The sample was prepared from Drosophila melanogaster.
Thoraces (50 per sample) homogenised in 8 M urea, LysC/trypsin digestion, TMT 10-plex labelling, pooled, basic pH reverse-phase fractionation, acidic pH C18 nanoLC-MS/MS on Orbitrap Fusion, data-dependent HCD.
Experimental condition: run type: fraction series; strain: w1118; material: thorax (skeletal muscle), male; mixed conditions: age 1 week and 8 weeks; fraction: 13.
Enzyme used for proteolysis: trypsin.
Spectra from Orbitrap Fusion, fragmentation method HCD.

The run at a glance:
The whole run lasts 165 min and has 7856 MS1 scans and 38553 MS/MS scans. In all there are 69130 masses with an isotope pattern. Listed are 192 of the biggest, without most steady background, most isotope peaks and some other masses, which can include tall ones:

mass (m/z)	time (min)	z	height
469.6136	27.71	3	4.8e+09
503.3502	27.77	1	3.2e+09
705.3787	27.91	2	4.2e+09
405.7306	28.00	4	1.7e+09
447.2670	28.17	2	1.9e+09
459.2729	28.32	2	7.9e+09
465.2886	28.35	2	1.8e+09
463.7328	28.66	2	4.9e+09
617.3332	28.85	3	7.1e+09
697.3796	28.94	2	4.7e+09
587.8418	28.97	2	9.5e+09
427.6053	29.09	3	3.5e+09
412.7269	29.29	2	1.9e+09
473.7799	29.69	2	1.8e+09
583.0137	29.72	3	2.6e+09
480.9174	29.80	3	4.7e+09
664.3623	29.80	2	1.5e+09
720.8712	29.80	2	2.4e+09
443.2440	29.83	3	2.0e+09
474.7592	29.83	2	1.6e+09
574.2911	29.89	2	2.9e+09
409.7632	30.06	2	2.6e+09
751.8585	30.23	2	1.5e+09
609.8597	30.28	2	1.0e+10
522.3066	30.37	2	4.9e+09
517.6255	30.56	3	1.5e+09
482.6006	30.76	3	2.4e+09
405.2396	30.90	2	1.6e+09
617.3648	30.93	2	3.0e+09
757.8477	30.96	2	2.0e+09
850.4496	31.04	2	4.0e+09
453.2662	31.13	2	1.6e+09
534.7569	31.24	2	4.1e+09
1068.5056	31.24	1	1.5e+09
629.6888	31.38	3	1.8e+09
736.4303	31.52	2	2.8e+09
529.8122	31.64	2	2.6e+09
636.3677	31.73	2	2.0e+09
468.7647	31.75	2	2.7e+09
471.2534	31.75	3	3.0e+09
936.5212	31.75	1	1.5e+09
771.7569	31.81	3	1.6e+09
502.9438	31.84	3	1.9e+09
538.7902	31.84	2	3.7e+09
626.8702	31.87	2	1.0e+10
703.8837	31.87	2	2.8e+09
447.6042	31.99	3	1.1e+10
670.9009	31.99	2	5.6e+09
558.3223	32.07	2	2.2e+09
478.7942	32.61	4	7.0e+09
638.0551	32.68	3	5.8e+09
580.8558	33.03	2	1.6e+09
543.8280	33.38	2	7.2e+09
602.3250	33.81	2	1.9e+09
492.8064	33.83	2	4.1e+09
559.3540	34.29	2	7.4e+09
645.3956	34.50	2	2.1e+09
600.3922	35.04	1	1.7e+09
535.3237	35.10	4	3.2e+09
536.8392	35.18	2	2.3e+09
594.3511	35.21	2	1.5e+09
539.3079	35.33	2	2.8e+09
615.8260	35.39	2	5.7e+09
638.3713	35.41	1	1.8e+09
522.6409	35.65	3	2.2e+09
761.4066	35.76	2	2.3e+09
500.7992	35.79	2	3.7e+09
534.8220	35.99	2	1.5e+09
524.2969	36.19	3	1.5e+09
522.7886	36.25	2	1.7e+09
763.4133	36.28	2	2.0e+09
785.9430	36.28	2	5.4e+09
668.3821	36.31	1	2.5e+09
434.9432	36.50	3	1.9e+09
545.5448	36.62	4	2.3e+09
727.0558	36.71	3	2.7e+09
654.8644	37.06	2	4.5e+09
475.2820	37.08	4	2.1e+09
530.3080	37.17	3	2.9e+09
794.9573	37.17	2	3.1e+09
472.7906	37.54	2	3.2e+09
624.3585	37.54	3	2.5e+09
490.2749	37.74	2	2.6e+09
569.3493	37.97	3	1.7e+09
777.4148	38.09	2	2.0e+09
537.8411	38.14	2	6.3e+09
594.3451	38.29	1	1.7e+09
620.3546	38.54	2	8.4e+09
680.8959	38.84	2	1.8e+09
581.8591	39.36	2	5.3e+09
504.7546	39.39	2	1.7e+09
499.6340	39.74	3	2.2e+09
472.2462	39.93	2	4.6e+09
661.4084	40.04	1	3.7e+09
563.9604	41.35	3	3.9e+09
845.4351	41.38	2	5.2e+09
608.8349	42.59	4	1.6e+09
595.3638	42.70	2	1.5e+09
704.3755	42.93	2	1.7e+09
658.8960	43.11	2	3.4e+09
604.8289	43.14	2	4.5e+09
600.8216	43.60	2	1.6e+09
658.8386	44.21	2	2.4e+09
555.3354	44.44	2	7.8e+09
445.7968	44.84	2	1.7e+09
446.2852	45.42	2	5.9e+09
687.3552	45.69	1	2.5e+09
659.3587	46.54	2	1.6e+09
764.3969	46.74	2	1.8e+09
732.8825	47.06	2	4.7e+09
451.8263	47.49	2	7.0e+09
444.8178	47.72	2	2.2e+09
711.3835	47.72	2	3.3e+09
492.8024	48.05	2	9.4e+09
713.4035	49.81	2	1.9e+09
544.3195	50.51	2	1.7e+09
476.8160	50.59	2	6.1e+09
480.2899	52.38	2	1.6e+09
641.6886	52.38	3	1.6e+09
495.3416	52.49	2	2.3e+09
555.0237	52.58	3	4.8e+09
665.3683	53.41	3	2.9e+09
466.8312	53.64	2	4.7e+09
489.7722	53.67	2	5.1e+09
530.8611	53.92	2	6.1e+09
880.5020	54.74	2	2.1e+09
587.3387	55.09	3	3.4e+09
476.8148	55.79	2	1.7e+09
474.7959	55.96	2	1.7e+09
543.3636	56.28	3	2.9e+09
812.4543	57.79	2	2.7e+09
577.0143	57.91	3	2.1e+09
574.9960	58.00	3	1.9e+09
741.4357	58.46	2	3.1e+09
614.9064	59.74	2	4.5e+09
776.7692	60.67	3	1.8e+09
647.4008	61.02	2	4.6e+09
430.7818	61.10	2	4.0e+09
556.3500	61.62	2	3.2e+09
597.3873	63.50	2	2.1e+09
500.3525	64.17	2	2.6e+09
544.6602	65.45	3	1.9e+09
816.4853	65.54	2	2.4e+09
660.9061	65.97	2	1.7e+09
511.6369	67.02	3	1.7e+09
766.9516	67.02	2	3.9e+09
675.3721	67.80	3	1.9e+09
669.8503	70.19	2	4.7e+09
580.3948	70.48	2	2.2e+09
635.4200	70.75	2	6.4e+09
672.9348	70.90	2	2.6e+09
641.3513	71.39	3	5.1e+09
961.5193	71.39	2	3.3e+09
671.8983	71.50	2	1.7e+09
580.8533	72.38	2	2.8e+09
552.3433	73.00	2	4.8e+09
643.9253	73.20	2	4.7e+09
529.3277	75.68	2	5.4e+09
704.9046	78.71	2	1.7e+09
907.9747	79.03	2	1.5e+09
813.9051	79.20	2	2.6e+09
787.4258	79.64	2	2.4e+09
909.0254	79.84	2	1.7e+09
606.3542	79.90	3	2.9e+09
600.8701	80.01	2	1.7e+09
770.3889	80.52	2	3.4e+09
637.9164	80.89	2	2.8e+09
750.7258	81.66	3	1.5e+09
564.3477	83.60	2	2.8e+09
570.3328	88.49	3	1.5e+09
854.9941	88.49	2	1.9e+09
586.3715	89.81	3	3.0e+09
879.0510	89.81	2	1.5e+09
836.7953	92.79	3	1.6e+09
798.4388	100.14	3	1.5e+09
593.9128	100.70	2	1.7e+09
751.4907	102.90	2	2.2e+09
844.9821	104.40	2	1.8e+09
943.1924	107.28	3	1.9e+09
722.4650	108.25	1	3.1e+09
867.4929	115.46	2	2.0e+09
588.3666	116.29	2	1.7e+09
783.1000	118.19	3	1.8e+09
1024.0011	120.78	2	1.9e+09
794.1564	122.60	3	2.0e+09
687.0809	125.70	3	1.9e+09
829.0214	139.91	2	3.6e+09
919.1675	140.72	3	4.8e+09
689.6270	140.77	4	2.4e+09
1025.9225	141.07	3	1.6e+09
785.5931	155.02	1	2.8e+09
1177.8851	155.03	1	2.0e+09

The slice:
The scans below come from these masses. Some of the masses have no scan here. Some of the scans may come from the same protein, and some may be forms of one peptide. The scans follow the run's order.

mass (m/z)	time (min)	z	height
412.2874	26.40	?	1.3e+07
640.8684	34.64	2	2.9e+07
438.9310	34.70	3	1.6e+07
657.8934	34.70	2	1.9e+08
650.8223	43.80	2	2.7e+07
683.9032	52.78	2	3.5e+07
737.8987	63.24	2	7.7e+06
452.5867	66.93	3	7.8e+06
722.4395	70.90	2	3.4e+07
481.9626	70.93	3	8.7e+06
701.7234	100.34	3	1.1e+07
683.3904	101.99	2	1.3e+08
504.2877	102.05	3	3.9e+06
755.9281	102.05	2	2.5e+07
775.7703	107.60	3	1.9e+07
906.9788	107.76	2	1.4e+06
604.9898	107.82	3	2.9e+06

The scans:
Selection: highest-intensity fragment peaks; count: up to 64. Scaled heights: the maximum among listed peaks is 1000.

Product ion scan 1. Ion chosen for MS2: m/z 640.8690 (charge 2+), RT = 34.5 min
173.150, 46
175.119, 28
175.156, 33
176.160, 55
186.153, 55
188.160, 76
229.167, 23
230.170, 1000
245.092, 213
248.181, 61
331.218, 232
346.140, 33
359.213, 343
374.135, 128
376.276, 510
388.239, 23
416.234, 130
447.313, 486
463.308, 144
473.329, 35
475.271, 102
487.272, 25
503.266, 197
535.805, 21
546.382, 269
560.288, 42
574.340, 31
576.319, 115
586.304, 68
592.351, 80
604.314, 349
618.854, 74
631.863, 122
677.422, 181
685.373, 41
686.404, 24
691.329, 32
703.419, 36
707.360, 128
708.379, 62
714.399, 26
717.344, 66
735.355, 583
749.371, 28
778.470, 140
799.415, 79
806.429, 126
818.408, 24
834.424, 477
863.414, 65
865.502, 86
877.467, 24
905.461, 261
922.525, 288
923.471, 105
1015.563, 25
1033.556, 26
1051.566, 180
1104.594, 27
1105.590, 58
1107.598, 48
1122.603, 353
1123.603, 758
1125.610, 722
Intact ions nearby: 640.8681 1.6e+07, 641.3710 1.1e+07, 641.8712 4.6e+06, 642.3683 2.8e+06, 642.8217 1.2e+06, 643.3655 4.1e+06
Ion assignments: 230.170 tag ion, 331.218 a1, 359.213 b1, 376.276 y1, 388.239 a2, 416.234 b2, 447.313 y2, 475.271 a3, 503.266 b3, 546.382 y3, 576.319 a4, 586.304 b4-H2O, 604.314 b4, 631.863 p-H2O++, 677.422 y4, 707.360 a5, 717.344 b5-H2O, 735.355 b5, 778.470 y5, 806.429 a6, 834.424 b6, 865.502 y6, 877.467 a7, 905.461 b7, 922.525 y7
Suggested sequence: (tmt)-EGSTMVAK(tmt)
Confidence: almost certain, 99%
From: GH04942p (nahoda, Q9W1X5)

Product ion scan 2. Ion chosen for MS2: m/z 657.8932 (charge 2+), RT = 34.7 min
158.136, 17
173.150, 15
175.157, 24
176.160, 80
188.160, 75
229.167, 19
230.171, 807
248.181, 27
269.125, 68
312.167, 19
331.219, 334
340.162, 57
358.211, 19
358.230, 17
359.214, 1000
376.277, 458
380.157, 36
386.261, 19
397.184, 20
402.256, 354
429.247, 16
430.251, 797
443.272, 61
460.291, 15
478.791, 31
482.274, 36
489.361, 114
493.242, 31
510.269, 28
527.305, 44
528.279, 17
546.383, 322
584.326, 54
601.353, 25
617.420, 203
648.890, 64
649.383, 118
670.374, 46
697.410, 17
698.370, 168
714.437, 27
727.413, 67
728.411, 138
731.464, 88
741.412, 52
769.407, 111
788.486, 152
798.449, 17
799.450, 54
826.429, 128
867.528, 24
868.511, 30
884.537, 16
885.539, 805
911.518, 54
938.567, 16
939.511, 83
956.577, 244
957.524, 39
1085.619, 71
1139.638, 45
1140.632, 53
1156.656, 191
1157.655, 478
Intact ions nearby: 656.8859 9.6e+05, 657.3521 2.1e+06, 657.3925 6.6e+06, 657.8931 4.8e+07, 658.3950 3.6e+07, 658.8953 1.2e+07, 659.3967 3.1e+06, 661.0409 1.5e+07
Ion assignments: 230.171 tag ion, 269.125 int. PGN, 331.219 a1, 340.162 int. APGN, 359.214 b1, 376.277 y1, 397.184 int. PGNAG, 402.256 a2, 430.251 b2, 443.272 y7++, 478.791 y8++, 489.361 y2, 510.269 int. PGNAGL, 527.305 b3, 546.383 y3, 584.326 b4, 617.420 y4, 648.890 p-H2O++, 649.383 p-NH3++, 670.374 a5, 698.370 b5, 714.437 y5-NH3, 731.464 y5, 741.412 a6, 769.407 b6, 788.486 y6, 826.429 b7, 868.511 y7-NH3, 885.539 y7, 911.518 a8, 939.511 b8, 956.577 y8
Suggested sequence: (tmt)-EAPGNAGLK(tmt)
Confidence: almost certain, 99%
From: Carboxylic ester hydrolase (GH05741, Q9Y141)

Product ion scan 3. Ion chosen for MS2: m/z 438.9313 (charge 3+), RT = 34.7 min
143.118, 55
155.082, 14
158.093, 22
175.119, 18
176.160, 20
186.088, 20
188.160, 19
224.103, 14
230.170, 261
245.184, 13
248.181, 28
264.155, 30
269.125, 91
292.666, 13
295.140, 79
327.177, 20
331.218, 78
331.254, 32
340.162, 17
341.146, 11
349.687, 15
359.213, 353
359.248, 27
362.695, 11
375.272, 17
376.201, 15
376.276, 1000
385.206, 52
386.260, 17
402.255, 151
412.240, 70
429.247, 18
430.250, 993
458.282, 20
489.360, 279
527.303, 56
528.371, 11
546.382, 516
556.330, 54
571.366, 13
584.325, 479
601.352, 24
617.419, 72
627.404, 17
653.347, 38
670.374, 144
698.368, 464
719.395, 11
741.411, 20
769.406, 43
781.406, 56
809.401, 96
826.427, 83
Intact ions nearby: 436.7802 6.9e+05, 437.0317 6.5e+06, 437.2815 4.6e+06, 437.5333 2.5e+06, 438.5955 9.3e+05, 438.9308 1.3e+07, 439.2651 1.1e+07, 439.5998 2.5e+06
The same neutral mass as scan 2, in a different charge state and at about the same time. Recurring here: that scan's b4, b5, b6, b7, y1, y2, y3 and y4.
Ion assignments: 155.082 int. PG, 158.093 int. NA-CO, 186.088 int. NA, 230.170 tag ion, 245.184 y2++, 269.125 int. PGN, 331.218 a1, 340.162 int. APGN, 359.213 b1, 359.248 y1-NH3, 376.276 y1, 402.255 a2, 412.240 b2-H2O, 430.250 b2, 489.360 y2, 527.303 b3, 528.371 y3-H2O, 546.382 y3, 556.330 a4, 584.325 b4, 617.419 y4, 670.374 a5, 698.368 b5, 741.411 a6, 769.406 b6, 809.401 b7-NH3, 826.427 b7
Suggested sequence: (tmt)-EAPGNAGLK(tmt)
Confidence: almost certain, 99%
From: Carboxylic ester hydrolase (GH05741, Q9Y141)

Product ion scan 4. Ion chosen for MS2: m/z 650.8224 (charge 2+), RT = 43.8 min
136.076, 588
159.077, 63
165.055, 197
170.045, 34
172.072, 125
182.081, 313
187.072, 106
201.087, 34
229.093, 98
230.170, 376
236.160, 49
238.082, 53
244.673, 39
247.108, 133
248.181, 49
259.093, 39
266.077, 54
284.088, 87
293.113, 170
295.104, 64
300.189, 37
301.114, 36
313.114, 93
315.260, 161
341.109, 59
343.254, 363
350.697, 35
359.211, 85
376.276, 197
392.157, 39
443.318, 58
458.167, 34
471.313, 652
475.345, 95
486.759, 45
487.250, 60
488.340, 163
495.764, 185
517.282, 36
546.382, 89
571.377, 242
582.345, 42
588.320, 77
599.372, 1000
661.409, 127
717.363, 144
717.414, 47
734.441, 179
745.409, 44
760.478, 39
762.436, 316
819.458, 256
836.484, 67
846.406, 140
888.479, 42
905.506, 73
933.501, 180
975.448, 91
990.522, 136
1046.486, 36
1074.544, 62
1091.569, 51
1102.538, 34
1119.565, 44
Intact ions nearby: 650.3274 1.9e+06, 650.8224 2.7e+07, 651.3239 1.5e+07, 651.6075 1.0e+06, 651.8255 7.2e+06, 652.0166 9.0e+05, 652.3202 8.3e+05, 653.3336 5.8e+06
Ion assignments: 136.076 imm Y, 159.077 int. GE-CO, 172.072 int. GN, 182.081 y1, 187.072 int. GE, 229.093 int. GNG, 230.170 tag ion, 293.113 y2-H2O, 301.114 int. NGE, 315.260 a1, 343.254 b1, 392.157 int. YGNG, 443.318 a2, 471.313 b2, 571.377 a3, 582.345 b3-NH3, 599.372 b3, 734.441 a4, 745.409 b4-NH3, 762.436 b4, 819.458 b5, 905.506 a6, 933.501 b6, 990.522 b7, 1091.569 a8, 1102.538 b8-NH3, 1119.565 b8
Suggested sequence: (tmt)-IQQYGNGEY
Confidence: almost certain, 99%
From: Carbonyl reductase, isoform A (Ppdh, Q7K0F7)

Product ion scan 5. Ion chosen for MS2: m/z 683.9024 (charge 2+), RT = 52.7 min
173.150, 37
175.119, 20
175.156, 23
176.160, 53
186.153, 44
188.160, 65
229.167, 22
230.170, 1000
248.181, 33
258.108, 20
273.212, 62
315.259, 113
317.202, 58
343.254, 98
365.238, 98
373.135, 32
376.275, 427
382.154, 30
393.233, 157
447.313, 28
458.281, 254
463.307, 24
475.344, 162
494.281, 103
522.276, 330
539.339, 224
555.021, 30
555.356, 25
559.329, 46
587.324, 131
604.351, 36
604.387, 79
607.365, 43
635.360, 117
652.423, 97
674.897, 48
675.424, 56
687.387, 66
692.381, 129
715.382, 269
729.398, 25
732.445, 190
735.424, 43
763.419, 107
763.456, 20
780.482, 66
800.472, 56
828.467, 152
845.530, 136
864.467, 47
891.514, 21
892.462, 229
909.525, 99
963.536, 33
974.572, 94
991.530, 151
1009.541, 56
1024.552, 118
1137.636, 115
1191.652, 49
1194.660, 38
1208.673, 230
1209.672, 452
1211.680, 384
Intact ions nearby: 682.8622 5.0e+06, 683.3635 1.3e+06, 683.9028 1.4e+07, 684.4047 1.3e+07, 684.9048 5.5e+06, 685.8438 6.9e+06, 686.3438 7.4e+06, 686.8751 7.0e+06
Ion assignments: 230.170 tag ion, 258.108 int. GAE, 365.238 a1, 376.275 y1, 393.233 b1, 475.344 y2, 494.281 a2, 522.276 b2, 604.387 y3, 607.365 a3, 635.360 b3, 674.897 p-H2O++, 675.424 y4, 692.381 b4, 732.445 y5, 735.424 a5, 763.419 b5, 845.530 y6, 864.467 a6, 892.462 b6, 963.536 a7, 974.572 y7, 991.530 b7
Suggested sequence: (tmt)-YELGAEVK(tmt)
Confidence: almost certain, 99%
From: Transmembrane protein 43 homolog (Tmem43, Q9VSB9)

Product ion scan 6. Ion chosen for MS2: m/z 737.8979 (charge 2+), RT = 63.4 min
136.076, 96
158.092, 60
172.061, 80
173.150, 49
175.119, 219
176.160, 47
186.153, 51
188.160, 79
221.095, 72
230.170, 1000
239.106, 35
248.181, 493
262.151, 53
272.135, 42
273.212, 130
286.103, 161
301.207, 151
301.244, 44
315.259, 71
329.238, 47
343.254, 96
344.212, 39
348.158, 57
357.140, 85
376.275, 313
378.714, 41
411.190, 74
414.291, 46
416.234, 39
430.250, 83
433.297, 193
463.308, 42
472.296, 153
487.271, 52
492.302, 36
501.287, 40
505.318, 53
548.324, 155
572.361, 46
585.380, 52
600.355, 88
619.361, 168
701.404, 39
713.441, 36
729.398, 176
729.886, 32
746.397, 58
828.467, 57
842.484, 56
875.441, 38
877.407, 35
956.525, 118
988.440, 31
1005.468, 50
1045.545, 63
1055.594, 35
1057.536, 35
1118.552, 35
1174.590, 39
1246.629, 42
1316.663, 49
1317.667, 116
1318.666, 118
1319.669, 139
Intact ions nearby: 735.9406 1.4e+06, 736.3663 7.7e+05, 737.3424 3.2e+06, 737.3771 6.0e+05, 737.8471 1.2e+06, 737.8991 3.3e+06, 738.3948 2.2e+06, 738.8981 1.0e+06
Ion assignments: 158.092 y1-NH3, 175.119 y1, 230.170 tag ion, 272.135 y2-NH3, 273.212 a1, 301.207 b1, 430.250 b2, 487.271 b3, 572.361 a4, 600.355 b4, 701.404 a5, 729.398 b5, 746.397 y6, 842.484 b6, 875.441 y7, 956.525 b7, 1045.545 y9, 1055.594 b8, 1174.590 y10
Suggested sequence: (tmt)-AEGIELNVMNR
Confidence: almost certain, 99%
From: RE34633p (Mco1, Q8SYT6)

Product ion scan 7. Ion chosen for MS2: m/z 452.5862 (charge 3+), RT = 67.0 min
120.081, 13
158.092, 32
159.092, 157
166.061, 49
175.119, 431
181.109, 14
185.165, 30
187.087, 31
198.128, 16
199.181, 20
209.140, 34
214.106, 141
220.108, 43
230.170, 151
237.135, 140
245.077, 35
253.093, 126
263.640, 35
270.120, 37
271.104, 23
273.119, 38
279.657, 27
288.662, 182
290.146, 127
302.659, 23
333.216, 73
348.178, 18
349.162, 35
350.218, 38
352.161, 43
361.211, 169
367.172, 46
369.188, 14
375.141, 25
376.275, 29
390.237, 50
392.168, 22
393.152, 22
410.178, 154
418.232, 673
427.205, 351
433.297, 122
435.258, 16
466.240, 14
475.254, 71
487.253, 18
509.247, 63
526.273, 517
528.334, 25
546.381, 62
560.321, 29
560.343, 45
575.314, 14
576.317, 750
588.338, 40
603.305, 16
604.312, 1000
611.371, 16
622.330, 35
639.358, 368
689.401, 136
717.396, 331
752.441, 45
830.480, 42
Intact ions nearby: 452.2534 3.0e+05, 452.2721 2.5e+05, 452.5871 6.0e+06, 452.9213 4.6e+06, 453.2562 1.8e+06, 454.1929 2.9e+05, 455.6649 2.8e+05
Ion assignments: 158.092 y1-NH3, 159.092 imm W, 175.119 y1, 209.140 int. VH-CO, 214.106 y3++, 230.170 tag ion, 237.135 int. VH, 253.093 int. HD, 263.640 y4++, 273.119 y2-NH3, 290.146 y2, 333.216 a1, 350.218 int. IVH, 352.161 int. VHD, 361.211 b1, 390.237 a2, 410.178 y3-NH3, 418.232 b2, 427.205 y3, 509.247 y4-NH3, 526.273 y4, 576.317 a3, 604.312 b3, 622.330 y5-NH3, 639.358 y5, 689.401 a4, 717.396 b4, 752.441 y6, 830.480 b5
Suggested sequence: (tmt)-MGWIIVHDR
Confidence: almost certain, 99%
From: Tyrosine aminotransferase (Tat, Q9VY42)

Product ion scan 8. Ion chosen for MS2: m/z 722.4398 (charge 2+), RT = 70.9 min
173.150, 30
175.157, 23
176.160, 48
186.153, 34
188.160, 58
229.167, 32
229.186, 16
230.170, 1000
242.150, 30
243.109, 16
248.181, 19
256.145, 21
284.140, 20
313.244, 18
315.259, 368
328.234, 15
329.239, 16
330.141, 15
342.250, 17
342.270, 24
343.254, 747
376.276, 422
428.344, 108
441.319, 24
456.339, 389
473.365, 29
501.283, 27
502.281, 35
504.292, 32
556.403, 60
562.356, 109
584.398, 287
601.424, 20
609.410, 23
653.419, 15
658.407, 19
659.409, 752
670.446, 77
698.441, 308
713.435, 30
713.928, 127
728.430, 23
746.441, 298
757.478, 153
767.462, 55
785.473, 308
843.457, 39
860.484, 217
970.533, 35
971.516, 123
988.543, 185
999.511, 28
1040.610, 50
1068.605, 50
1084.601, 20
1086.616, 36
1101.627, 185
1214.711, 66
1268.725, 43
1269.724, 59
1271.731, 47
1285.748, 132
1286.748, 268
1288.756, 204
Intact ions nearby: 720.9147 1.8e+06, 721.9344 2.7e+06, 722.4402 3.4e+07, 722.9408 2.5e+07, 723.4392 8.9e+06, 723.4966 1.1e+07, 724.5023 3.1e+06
Ion assignments: 230.170 tag ion, 242.150 int. IQ, 243.109 int. QN, 256.145 int. PW-CO, 284.140 int. PW, 315.259 a1, 330.141 int. QNS, 343.254 b1, 376.276 y1, 428.344 a2, 456.339 b2, 556.403 a3, 562.356 y2, 584.398 b3, 659.409 y3, 670.446 a4, 698.441 b4, 713.435 p-H2O++, 713.928 p-NH3++, 728.430 y4-H2O, 746.441 y4, 757.478 a5, 767.462 b5-H2O, 785.473 b5, 843.457 y5-NH3, 860.484 y5, 970.533 y6-H2O, 971.516 y6-NH3, 988.543 y6, 1040.610 a7, 1068.605 b7, 1084.601 y7-NH3, 1101.627 y7
Suggested sequence: (tmt)-LIQNSPWK(tmt)
Confidence: almost certain, 99%
From: GH04942p (nahoda, Q9W1X5)

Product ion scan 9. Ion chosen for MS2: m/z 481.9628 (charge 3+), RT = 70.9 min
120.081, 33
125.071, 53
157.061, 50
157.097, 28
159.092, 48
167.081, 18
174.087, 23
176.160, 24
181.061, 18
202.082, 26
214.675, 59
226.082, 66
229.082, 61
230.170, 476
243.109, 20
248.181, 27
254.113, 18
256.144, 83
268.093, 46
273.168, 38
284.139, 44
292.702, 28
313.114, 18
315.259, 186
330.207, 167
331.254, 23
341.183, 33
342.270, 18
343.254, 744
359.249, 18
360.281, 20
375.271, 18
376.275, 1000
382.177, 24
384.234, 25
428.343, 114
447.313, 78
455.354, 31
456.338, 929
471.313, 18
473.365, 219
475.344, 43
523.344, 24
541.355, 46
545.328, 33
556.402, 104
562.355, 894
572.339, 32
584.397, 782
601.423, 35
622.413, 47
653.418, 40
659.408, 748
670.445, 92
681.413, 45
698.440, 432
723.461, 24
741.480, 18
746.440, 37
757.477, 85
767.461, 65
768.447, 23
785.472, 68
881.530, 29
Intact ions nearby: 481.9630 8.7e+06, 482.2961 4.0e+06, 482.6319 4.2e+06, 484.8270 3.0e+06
The same neutral mass as scan 8, at another charge and at about the same time. Recurring here: scan 8's b2, b3, b4, b5, y1, y2, y3 and y4.
Ion assignments: 159.092 imm W, 174.087 int. NS-CO, 202.082 int. NS, 230.170 tag ion, 243.109 int. QN, 256.144 int. PW-CO, 273.168 y2-NH3++, 284.139 int. PW, 315.259 a1, 330.207 y3++, 343.254 b1, 359.249 y1-NH3, 376.275 y1, 428.343 a2, 456.338 b2, 545.328 y2-NH3, 556.402 a3, 562.355 y2, 584.397 b3, 659.408 y3, 670.445 a4, 681.413 b4-NH3, 698.440 b4, 746.440 y4, 757.477 a5, 767.461 b5-H2O, 768.447 b5-NH3, 785.472 b5
Suggested sequence: (tmt)-LIQNSPWK(tmt)
Confidence: almost certain, 99%
From: GH04942p (nahoda, Q9W1X5)

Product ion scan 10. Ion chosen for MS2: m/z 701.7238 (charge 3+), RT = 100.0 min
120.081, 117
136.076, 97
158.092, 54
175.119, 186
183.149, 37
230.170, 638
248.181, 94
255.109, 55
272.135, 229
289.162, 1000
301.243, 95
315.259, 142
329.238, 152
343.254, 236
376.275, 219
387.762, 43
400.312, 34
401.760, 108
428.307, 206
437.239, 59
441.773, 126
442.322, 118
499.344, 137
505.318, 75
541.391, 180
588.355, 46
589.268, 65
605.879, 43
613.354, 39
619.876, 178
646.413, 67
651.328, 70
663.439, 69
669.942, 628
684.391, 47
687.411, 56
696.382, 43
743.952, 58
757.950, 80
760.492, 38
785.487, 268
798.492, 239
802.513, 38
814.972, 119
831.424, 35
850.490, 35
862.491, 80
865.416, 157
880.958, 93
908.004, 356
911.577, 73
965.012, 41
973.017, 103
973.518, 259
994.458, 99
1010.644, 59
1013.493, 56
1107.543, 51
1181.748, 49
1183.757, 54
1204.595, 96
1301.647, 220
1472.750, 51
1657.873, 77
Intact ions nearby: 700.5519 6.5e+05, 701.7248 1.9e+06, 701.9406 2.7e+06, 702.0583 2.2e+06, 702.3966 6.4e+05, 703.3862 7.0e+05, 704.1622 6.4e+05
Ion assignments: 120.081 imm F, 136.076 imm Y, 158.092 y1-NH3, 175.119 y1, 230.170 tag ion, 272.135 y2-NH3, 289.162 y2, 315.259 a1, 343.254 b1, 401.760 b5++, 437.239 int. PPLE, 441.773 b6-NH3++, 442.322 b2, 499.344 b3, 589.268 y5, 619.876 b9++, 646.413 b4, 651.328 y11++, 757.950 b11++, 785.487 b5-NH3, 802.513 b5, 814.972 b12++, 831.424 y14++, 850.490 b13++, 865.416 y7, 880.958 y15++, 908.004 b14++, 994.458 y8, 1107.543 y9, 1204.595 y10, 1301.647 y11
Suggested sequence: (tmt)-IVGFRPPLEYLNADNR
Confidence: almost certain, 99%
From: FI17836p1 (Dmel\CG17111, Q9VCR4)

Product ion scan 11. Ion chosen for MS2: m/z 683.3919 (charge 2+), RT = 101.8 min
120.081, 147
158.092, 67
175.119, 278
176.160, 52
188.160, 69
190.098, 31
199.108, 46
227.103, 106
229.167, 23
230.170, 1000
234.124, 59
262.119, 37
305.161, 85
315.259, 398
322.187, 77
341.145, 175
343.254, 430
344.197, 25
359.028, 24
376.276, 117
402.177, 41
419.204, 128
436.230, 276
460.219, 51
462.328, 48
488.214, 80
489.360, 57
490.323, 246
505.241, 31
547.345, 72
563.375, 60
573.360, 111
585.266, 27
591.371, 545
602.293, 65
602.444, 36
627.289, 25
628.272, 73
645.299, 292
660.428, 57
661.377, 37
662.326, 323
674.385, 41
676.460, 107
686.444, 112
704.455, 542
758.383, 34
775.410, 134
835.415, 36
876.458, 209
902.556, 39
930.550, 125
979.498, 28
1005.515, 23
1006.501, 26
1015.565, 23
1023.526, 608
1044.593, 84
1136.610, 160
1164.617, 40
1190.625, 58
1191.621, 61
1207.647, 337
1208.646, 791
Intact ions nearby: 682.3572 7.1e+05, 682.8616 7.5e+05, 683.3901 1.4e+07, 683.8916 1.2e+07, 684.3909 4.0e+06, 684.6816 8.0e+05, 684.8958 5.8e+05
Ion assignments: 120.081 imm F, 158.092 y1-NH3, 175.119 y1, 199.108 int. PE-CO, 227.103 int. PE, 230.170 tag ion, 234.124 int. NF-CO, 262.119 int. NF, 305.161 y2-NH3, 315.259 a1, 322.187 y2, 341.145 int. PEN, 343.254 b1, 419.204 y3-NH3, 436.230 y3, 462.328 a2, 488.214 int. PENF, 490.323 b2, 563.375 a3, 573.360 b3-H2O, 591.371 b3, 645.299 y5-NH3, 662.326 y5, 674.385 p-H2O++, 676.460 a4, 686.444 b4-H2O, 704.455 b4, 758.383 y6-NH3, 775.410 y6, 876.458 y7, 902.556 a6, 930.550 b6, 1005.515 y8-H2O, 1006.501 y8-NH3, 1023.526 y8, 1044.593 b7
Suggested sequence: (tmt)-IFTLPENFR
Confidence: almost certain, 99%
From: Persulfide dioxygenase ETHE1, mitochondrial (CG30022;CG30023, Q86PD3)

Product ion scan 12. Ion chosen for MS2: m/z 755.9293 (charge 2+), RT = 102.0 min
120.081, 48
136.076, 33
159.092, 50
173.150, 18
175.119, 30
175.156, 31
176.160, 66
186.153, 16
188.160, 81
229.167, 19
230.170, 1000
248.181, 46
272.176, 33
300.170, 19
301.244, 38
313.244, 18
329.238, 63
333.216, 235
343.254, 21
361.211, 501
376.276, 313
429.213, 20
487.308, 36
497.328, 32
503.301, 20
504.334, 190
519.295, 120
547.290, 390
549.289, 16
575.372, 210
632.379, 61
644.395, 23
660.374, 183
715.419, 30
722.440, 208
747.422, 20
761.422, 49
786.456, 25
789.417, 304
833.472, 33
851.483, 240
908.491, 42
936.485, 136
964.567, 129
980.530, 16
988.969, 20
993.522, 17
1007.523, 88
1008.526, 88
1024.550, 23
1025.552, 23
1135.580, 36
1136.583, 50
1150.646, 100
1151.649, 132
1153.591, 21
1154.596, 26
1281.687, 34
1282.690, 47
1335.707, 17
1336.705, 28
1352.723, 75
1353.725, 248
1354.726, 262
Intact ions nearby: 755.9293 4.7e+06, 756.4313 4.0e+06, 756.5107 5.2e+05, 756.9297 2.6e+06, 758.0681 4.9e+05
Ion assignments: 120.081 imm F, 159.092 imm W, 230.170 tag ion, 272.176 int. WI-CO, 300.170 int. WI, 333.216 a1, 361.211 b1, 376.276 y1, 429.213 int. WIE, 487.308 y2-NH3, 504.334 y2, 519.295 a2, 547.290 b2, 575.372 y3, 632.379 a3, 660.374 b3, 722.440 y4, 747.422 p-NH3++, 761.422 a4, 789.417 b4, 833.472 y5-H2O, 851.483 y5, 908.491 a5, 936.485 b5, 964.567 y6, 1007.523 b6, 1008.526 b6 isotope, 1135.580 b7, 1136.583 b7 isotope, 1150.646 y7, 1151.649 y7 isotope
Suggested sequence: (tmt)-MWIEFAQK(tmt)
Confidence: almost certain, 99%
From: Carboxylic ester hydrolase (GH05741, Q9Y141)

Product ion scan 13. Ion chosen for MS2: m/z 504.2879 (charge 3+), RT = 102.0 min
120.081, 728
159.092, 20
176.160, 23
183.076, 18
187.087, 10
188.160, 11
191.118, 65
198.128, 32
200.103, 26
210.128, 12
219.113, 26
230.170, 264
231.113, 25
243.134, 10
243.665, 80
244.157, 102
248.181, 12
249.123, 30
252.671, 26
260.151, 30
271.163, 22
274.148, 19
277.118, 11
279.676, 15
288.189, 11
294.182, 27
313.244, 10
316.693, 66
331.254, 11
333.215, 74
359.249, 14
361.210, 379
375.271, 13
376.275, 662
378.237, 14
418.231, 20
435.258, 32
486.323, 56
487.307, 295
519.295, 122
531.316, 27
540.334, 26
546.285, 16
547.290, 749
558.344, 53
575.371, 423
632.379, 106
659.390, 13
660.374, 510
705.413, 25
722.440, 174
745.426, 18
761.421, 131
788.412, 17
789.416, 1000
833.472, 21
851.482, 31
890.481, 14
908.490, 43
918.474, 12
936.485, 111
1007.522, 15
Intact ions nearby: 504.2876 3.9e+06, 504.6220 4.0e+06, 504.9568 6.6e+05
Same neutral mass as scan 12, at another charge and at about the same time. Recurring here: scan 12's b3, b4, b5, b6, y1, y3, y4 and y5.
Ion assignments: 120.081 imm F, 159.092 imm W, 191.118 int. FA-CO, 200.103 int. AQ, 219.113 int. FA, 230.170 tag ion, 243.134 int. IE, 244.157 y2-NH3++, 249.123 int. EF-CO, 252.671 y2++, 277.118 int. EF, 279.676 y3-NH3++, 288.189 y3++, 333.215 a1, 359.249 y1-NH3, 361.210 b1, 376.275 y1, 486.323 y2-H2O, 487.307 y2-NH3, 519.295 a2, 547.290 b2, 558.344 y3-NH3, 575.371 y3, 632.379 a3, 660.374 b3, 705.413 y4-NH3, 722.440 y4, 761.421 a4, 789.416 b4, 833.472 y5-H2O, 851.482 y5, 908.490 a5, 918.474 b5-H2O, 936.485 b5, 1007.522 b6
Suggested sequence: (tmt)-MWIEFAQK(tmt)
Confidence: almost certain, 99%
From: Carboxylic ester hydrolase (GH05741, Q9Y141)

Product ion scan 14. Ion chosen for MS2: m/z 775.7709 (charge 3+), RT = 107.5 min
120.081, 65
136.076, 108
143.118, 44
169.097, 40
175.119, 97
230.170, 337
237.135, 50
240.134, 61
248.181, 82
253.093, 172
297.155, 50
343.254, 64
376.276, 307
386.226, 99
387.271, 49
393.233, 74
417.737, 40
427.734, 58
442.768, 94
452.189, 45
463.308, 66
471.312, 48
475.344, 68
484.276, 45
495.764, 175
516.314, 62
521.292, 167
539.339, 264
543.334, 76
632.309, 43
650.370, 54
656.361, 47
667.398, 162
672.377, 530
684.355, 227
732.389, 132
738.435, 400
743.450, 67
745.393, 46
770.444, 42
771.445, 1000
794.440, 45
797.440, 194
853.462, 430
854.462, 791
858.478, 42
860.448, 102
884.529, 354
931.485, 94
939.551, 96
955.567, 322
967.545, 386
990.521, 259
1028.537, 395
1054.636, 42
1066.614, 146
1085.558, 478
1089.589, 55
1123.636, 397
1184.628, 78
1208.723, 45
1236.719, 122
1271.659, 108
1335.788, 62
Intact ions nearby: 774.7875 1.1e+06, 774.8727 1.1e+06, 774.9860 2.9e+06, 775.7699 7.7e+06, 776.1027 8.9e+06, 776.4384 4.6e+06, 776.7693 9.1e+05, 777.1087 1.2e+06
Ion assignments: 136.076 imm Y, 230.170 tag ion, 237.135 int. VH, 253.093 int. HD, 376.276 y1, 393.233 b1, 452.189 int. HDAQ, 495.764 y6++, 521.292 b2, 539.339 y2, 650.370 y3-NH3, 656.361 a3, 667.398 y3, 684.355 b3, 738.435 y4, 794.440 b12++, 797.440 b4, 853.462 y5, 854.462 b5, 939.551 a6, 967.545 b6, 990.521 y6, 1066.614 b7, 1089.589 y7, 1123.636 b8, 1208.723 a9, 1236.719 b9, 1335.788 b10
Suggested sequence: (tmt)-YQYLGIVGLVHDAQYK(tmt)
Confidence: almost certain, 99%
From: Carbonyl reductase, isoform A (Ppdh, Q7K0F7)

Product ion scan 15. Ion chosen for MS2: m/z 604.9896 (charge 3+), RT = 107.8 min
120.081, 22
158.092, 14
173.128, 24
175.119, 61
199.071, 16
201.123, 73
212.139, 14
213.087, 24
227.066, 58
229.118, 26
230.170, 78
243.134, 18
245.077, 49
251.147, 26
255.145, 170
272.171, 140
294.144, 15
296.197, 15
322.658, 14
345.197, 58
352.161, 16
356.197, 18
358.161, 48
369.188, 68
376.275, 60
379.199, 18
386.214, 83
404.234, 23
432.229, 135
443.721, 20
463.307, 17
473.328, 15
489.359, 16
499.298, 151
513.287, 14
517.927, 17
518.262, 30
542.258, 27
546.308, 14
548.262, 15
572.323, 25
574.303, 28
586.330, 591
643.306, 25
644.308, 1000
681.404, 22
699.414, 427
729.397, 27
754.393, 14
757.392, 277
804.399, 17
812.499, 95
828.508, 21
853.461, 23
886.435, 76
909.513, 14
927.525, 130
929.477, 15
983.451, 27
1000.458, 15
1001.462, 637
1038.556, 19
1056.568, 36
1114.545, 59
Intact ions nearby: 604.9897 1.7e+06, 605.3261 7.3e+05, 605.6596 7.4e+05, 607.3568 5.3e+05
Ion assignments: 158.092 y1-NH3, 173.128 int. LS-CO, 175.119 y1, 201.123 int. LS, 213.087 int. PD, 227.066 int. ED-H2O, 229.118 int. DI, 230.170 tag ion, 243.134 int. IE, 245.077 int. ED, 255.145 y2-NH3, 272.171 y2, 345.197 b1, 358.161 int. DIE, 369.188 y3-NH3, 386.214 y3, 404.234 a2, 432.229 b2, 499.298 y4, 586.330 y5, 644.308 b4, 681.404 y6-H2O, 699.414 y6, 729.397 a5, 757.392 b5, 812.499 y7, 886.435 b6, 909.513 y8-H2O, 927.525 y8, 983.451 b7-H2O, 1001.462 b7, 1038.556 y9-H2O, 1056.568 y9, 1114.545 b8
Suggested sequence: (tmt)-DSPDIEDLLSLNPR
Confidence: almost certain, 99%
From: Dihydropyrimidine dehydrogenase [NADP(+)] (su(r), Q4TWT4)

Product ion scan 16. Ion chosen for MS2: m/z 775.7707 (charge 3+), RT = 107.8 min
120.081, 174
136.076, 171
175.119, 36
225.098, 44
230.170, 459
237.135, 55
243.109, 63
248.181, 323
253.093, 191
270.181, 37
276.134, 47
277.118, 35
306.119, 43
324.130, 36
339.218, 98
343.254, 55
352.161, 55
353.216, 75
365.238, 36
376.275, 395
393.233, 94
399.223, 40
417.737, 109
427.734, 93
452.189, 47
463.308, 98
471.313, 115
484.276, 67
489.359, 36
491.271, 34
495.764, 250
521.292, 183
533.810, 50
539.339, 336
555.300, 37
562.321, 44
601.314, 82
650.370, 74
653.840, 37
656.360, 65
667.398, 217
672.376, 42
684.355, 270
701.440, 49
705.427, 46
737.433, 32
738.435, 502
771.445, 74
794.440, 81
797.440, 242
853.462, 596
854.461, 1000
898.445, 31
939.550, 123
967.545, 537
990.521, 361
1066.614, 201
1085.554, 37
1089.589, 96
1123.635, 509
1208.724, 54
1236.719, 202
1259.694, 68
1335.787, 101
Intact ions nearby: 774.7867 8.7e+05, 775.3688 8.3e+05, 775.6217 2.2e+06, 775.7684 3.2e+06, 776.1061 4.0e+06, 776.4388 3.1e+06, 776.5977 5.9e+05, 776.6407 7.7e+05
Same precursor as scan 14 and at about the same time. Recurring here: that scan's y1, y2, y3, y4, y5, y6, y6++ and y7.
Ion assignments: 136.076 imm Y, 225.098 int. HD-CO, 230.170 tag ion, 237.135 int. VH, 253.093 int. HD, 270.181 int. GIV, 324.130 int. HDA, 352.161 int. VHD, 365.238 a1, 376.275 y1, 393.233 b1, 452.189 int. HDAQ, 495.764 y6++, 521.292 b2, 539.339 y2, 650.370 y3-NH3, 656.360 a3, 667.398 y3, 684.355 b3, 738.435 y4, 794.440 b12++, 797.440 b4, 853.462 y5, 854.461 b5, 939.550 a6, 967.545 b6, 990.521 y6, 1066.614 b7, 1089.589 y7, 1123.635 b8, 1208.724 a9, 1236.719 b9, 1259.694 y9, 1335.787 b10
Suggested sequence: (tmt)-YQYLGIVGLVHDAQYK(tmt)
Confidence: almost certain, 99%
From: Carbonyl reductase, isoform A (Ppdh, Q7K0F7)

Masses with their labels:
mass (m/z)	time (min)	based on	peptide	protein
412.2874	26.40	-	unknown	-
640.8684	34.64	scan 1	(tmt)-EGSTMVAK(tmt)	nahoda
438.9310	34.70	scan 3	(tmt)-EAPGNAGLK(tmt)	Carboxylic ester hydrolase (Q9Y141)
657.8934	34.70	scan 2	(tmt)-EAPGNAGLK(tmt)	Carboxylic ester hydrolase (Q9Y141)
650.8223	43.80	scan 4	(tmt)-IQQYGNGEY	Ppdh
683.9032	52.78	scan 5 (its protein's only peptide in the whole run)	(tmt)-YELGAEVK(tmt)	Tmem43 (rests on one peptide)
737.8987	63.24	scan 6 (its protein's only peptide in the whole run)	(tmt)-AEGIELNVMNR	Mco1 (rests on one peptide)
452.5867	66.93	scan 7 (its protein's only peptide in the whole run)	(tmt)-MGWIIVHDR	Tat (rests on one peptide)
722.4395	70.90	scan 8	(tmt)-LIQNSPWK(tmt)	nahoda
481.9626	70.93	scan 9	(tmt)-LIQNSPWK(tmt)	nahoda
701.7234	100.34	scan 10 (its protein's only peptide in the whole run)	(tmt)-IVGFRPPLEYLNADNR	FI17836p1 (Q9VCR4) (rests on one peptide)
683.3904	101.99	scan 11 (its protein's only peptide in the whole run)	(tmt)-IFTLPENFR	Persulfide dioxygenase ETHE1, mitochondrial (Q86PD3) (rests on one peptide)
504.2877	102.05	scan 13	(tmt)-MWIEFAQK(tmt)	Carboxylic ester hydrolase (Q9Y141)
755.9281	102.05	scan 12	(tmt)-MWIEFAQK(tmt)	Carboxylic ester hydrolase (Q9Y141)
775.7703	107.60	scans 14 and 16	(tmt)-YQYLGIVGLVHDAQYK(tmt)	Ppdh
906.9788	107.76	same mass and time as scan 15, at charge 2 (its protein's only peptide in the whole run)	(tmt)-DSPDIEDLLSLNPR	su(r) (rests on one peptide)
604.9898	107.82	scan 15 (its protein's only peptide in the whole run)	(tmt)-DSPDIEDLLSLNPR	su(r) (rests on one peptide)

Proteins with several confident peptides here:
- Scans 1, 8 and 9: 2 peptides of GH04942p (nahoda, Q9W1X5). These scans cover residues 992-999 and 1124-1131 of its 1335 residues.
- Scans 2, 3, 12 and 13: 2 peptides of Carboxylic ester hydrolase (GH05741, Q9Y141). These scans cover residues 165-173 and 485-492 of its 550 residues.
- Scans 4, 14 and 16: 2 peptides of Carbonyl reductase, isoform A (Ppdh, Q7K0F7). These scans cover residues 40-55 and 347-355 of its 355 residues.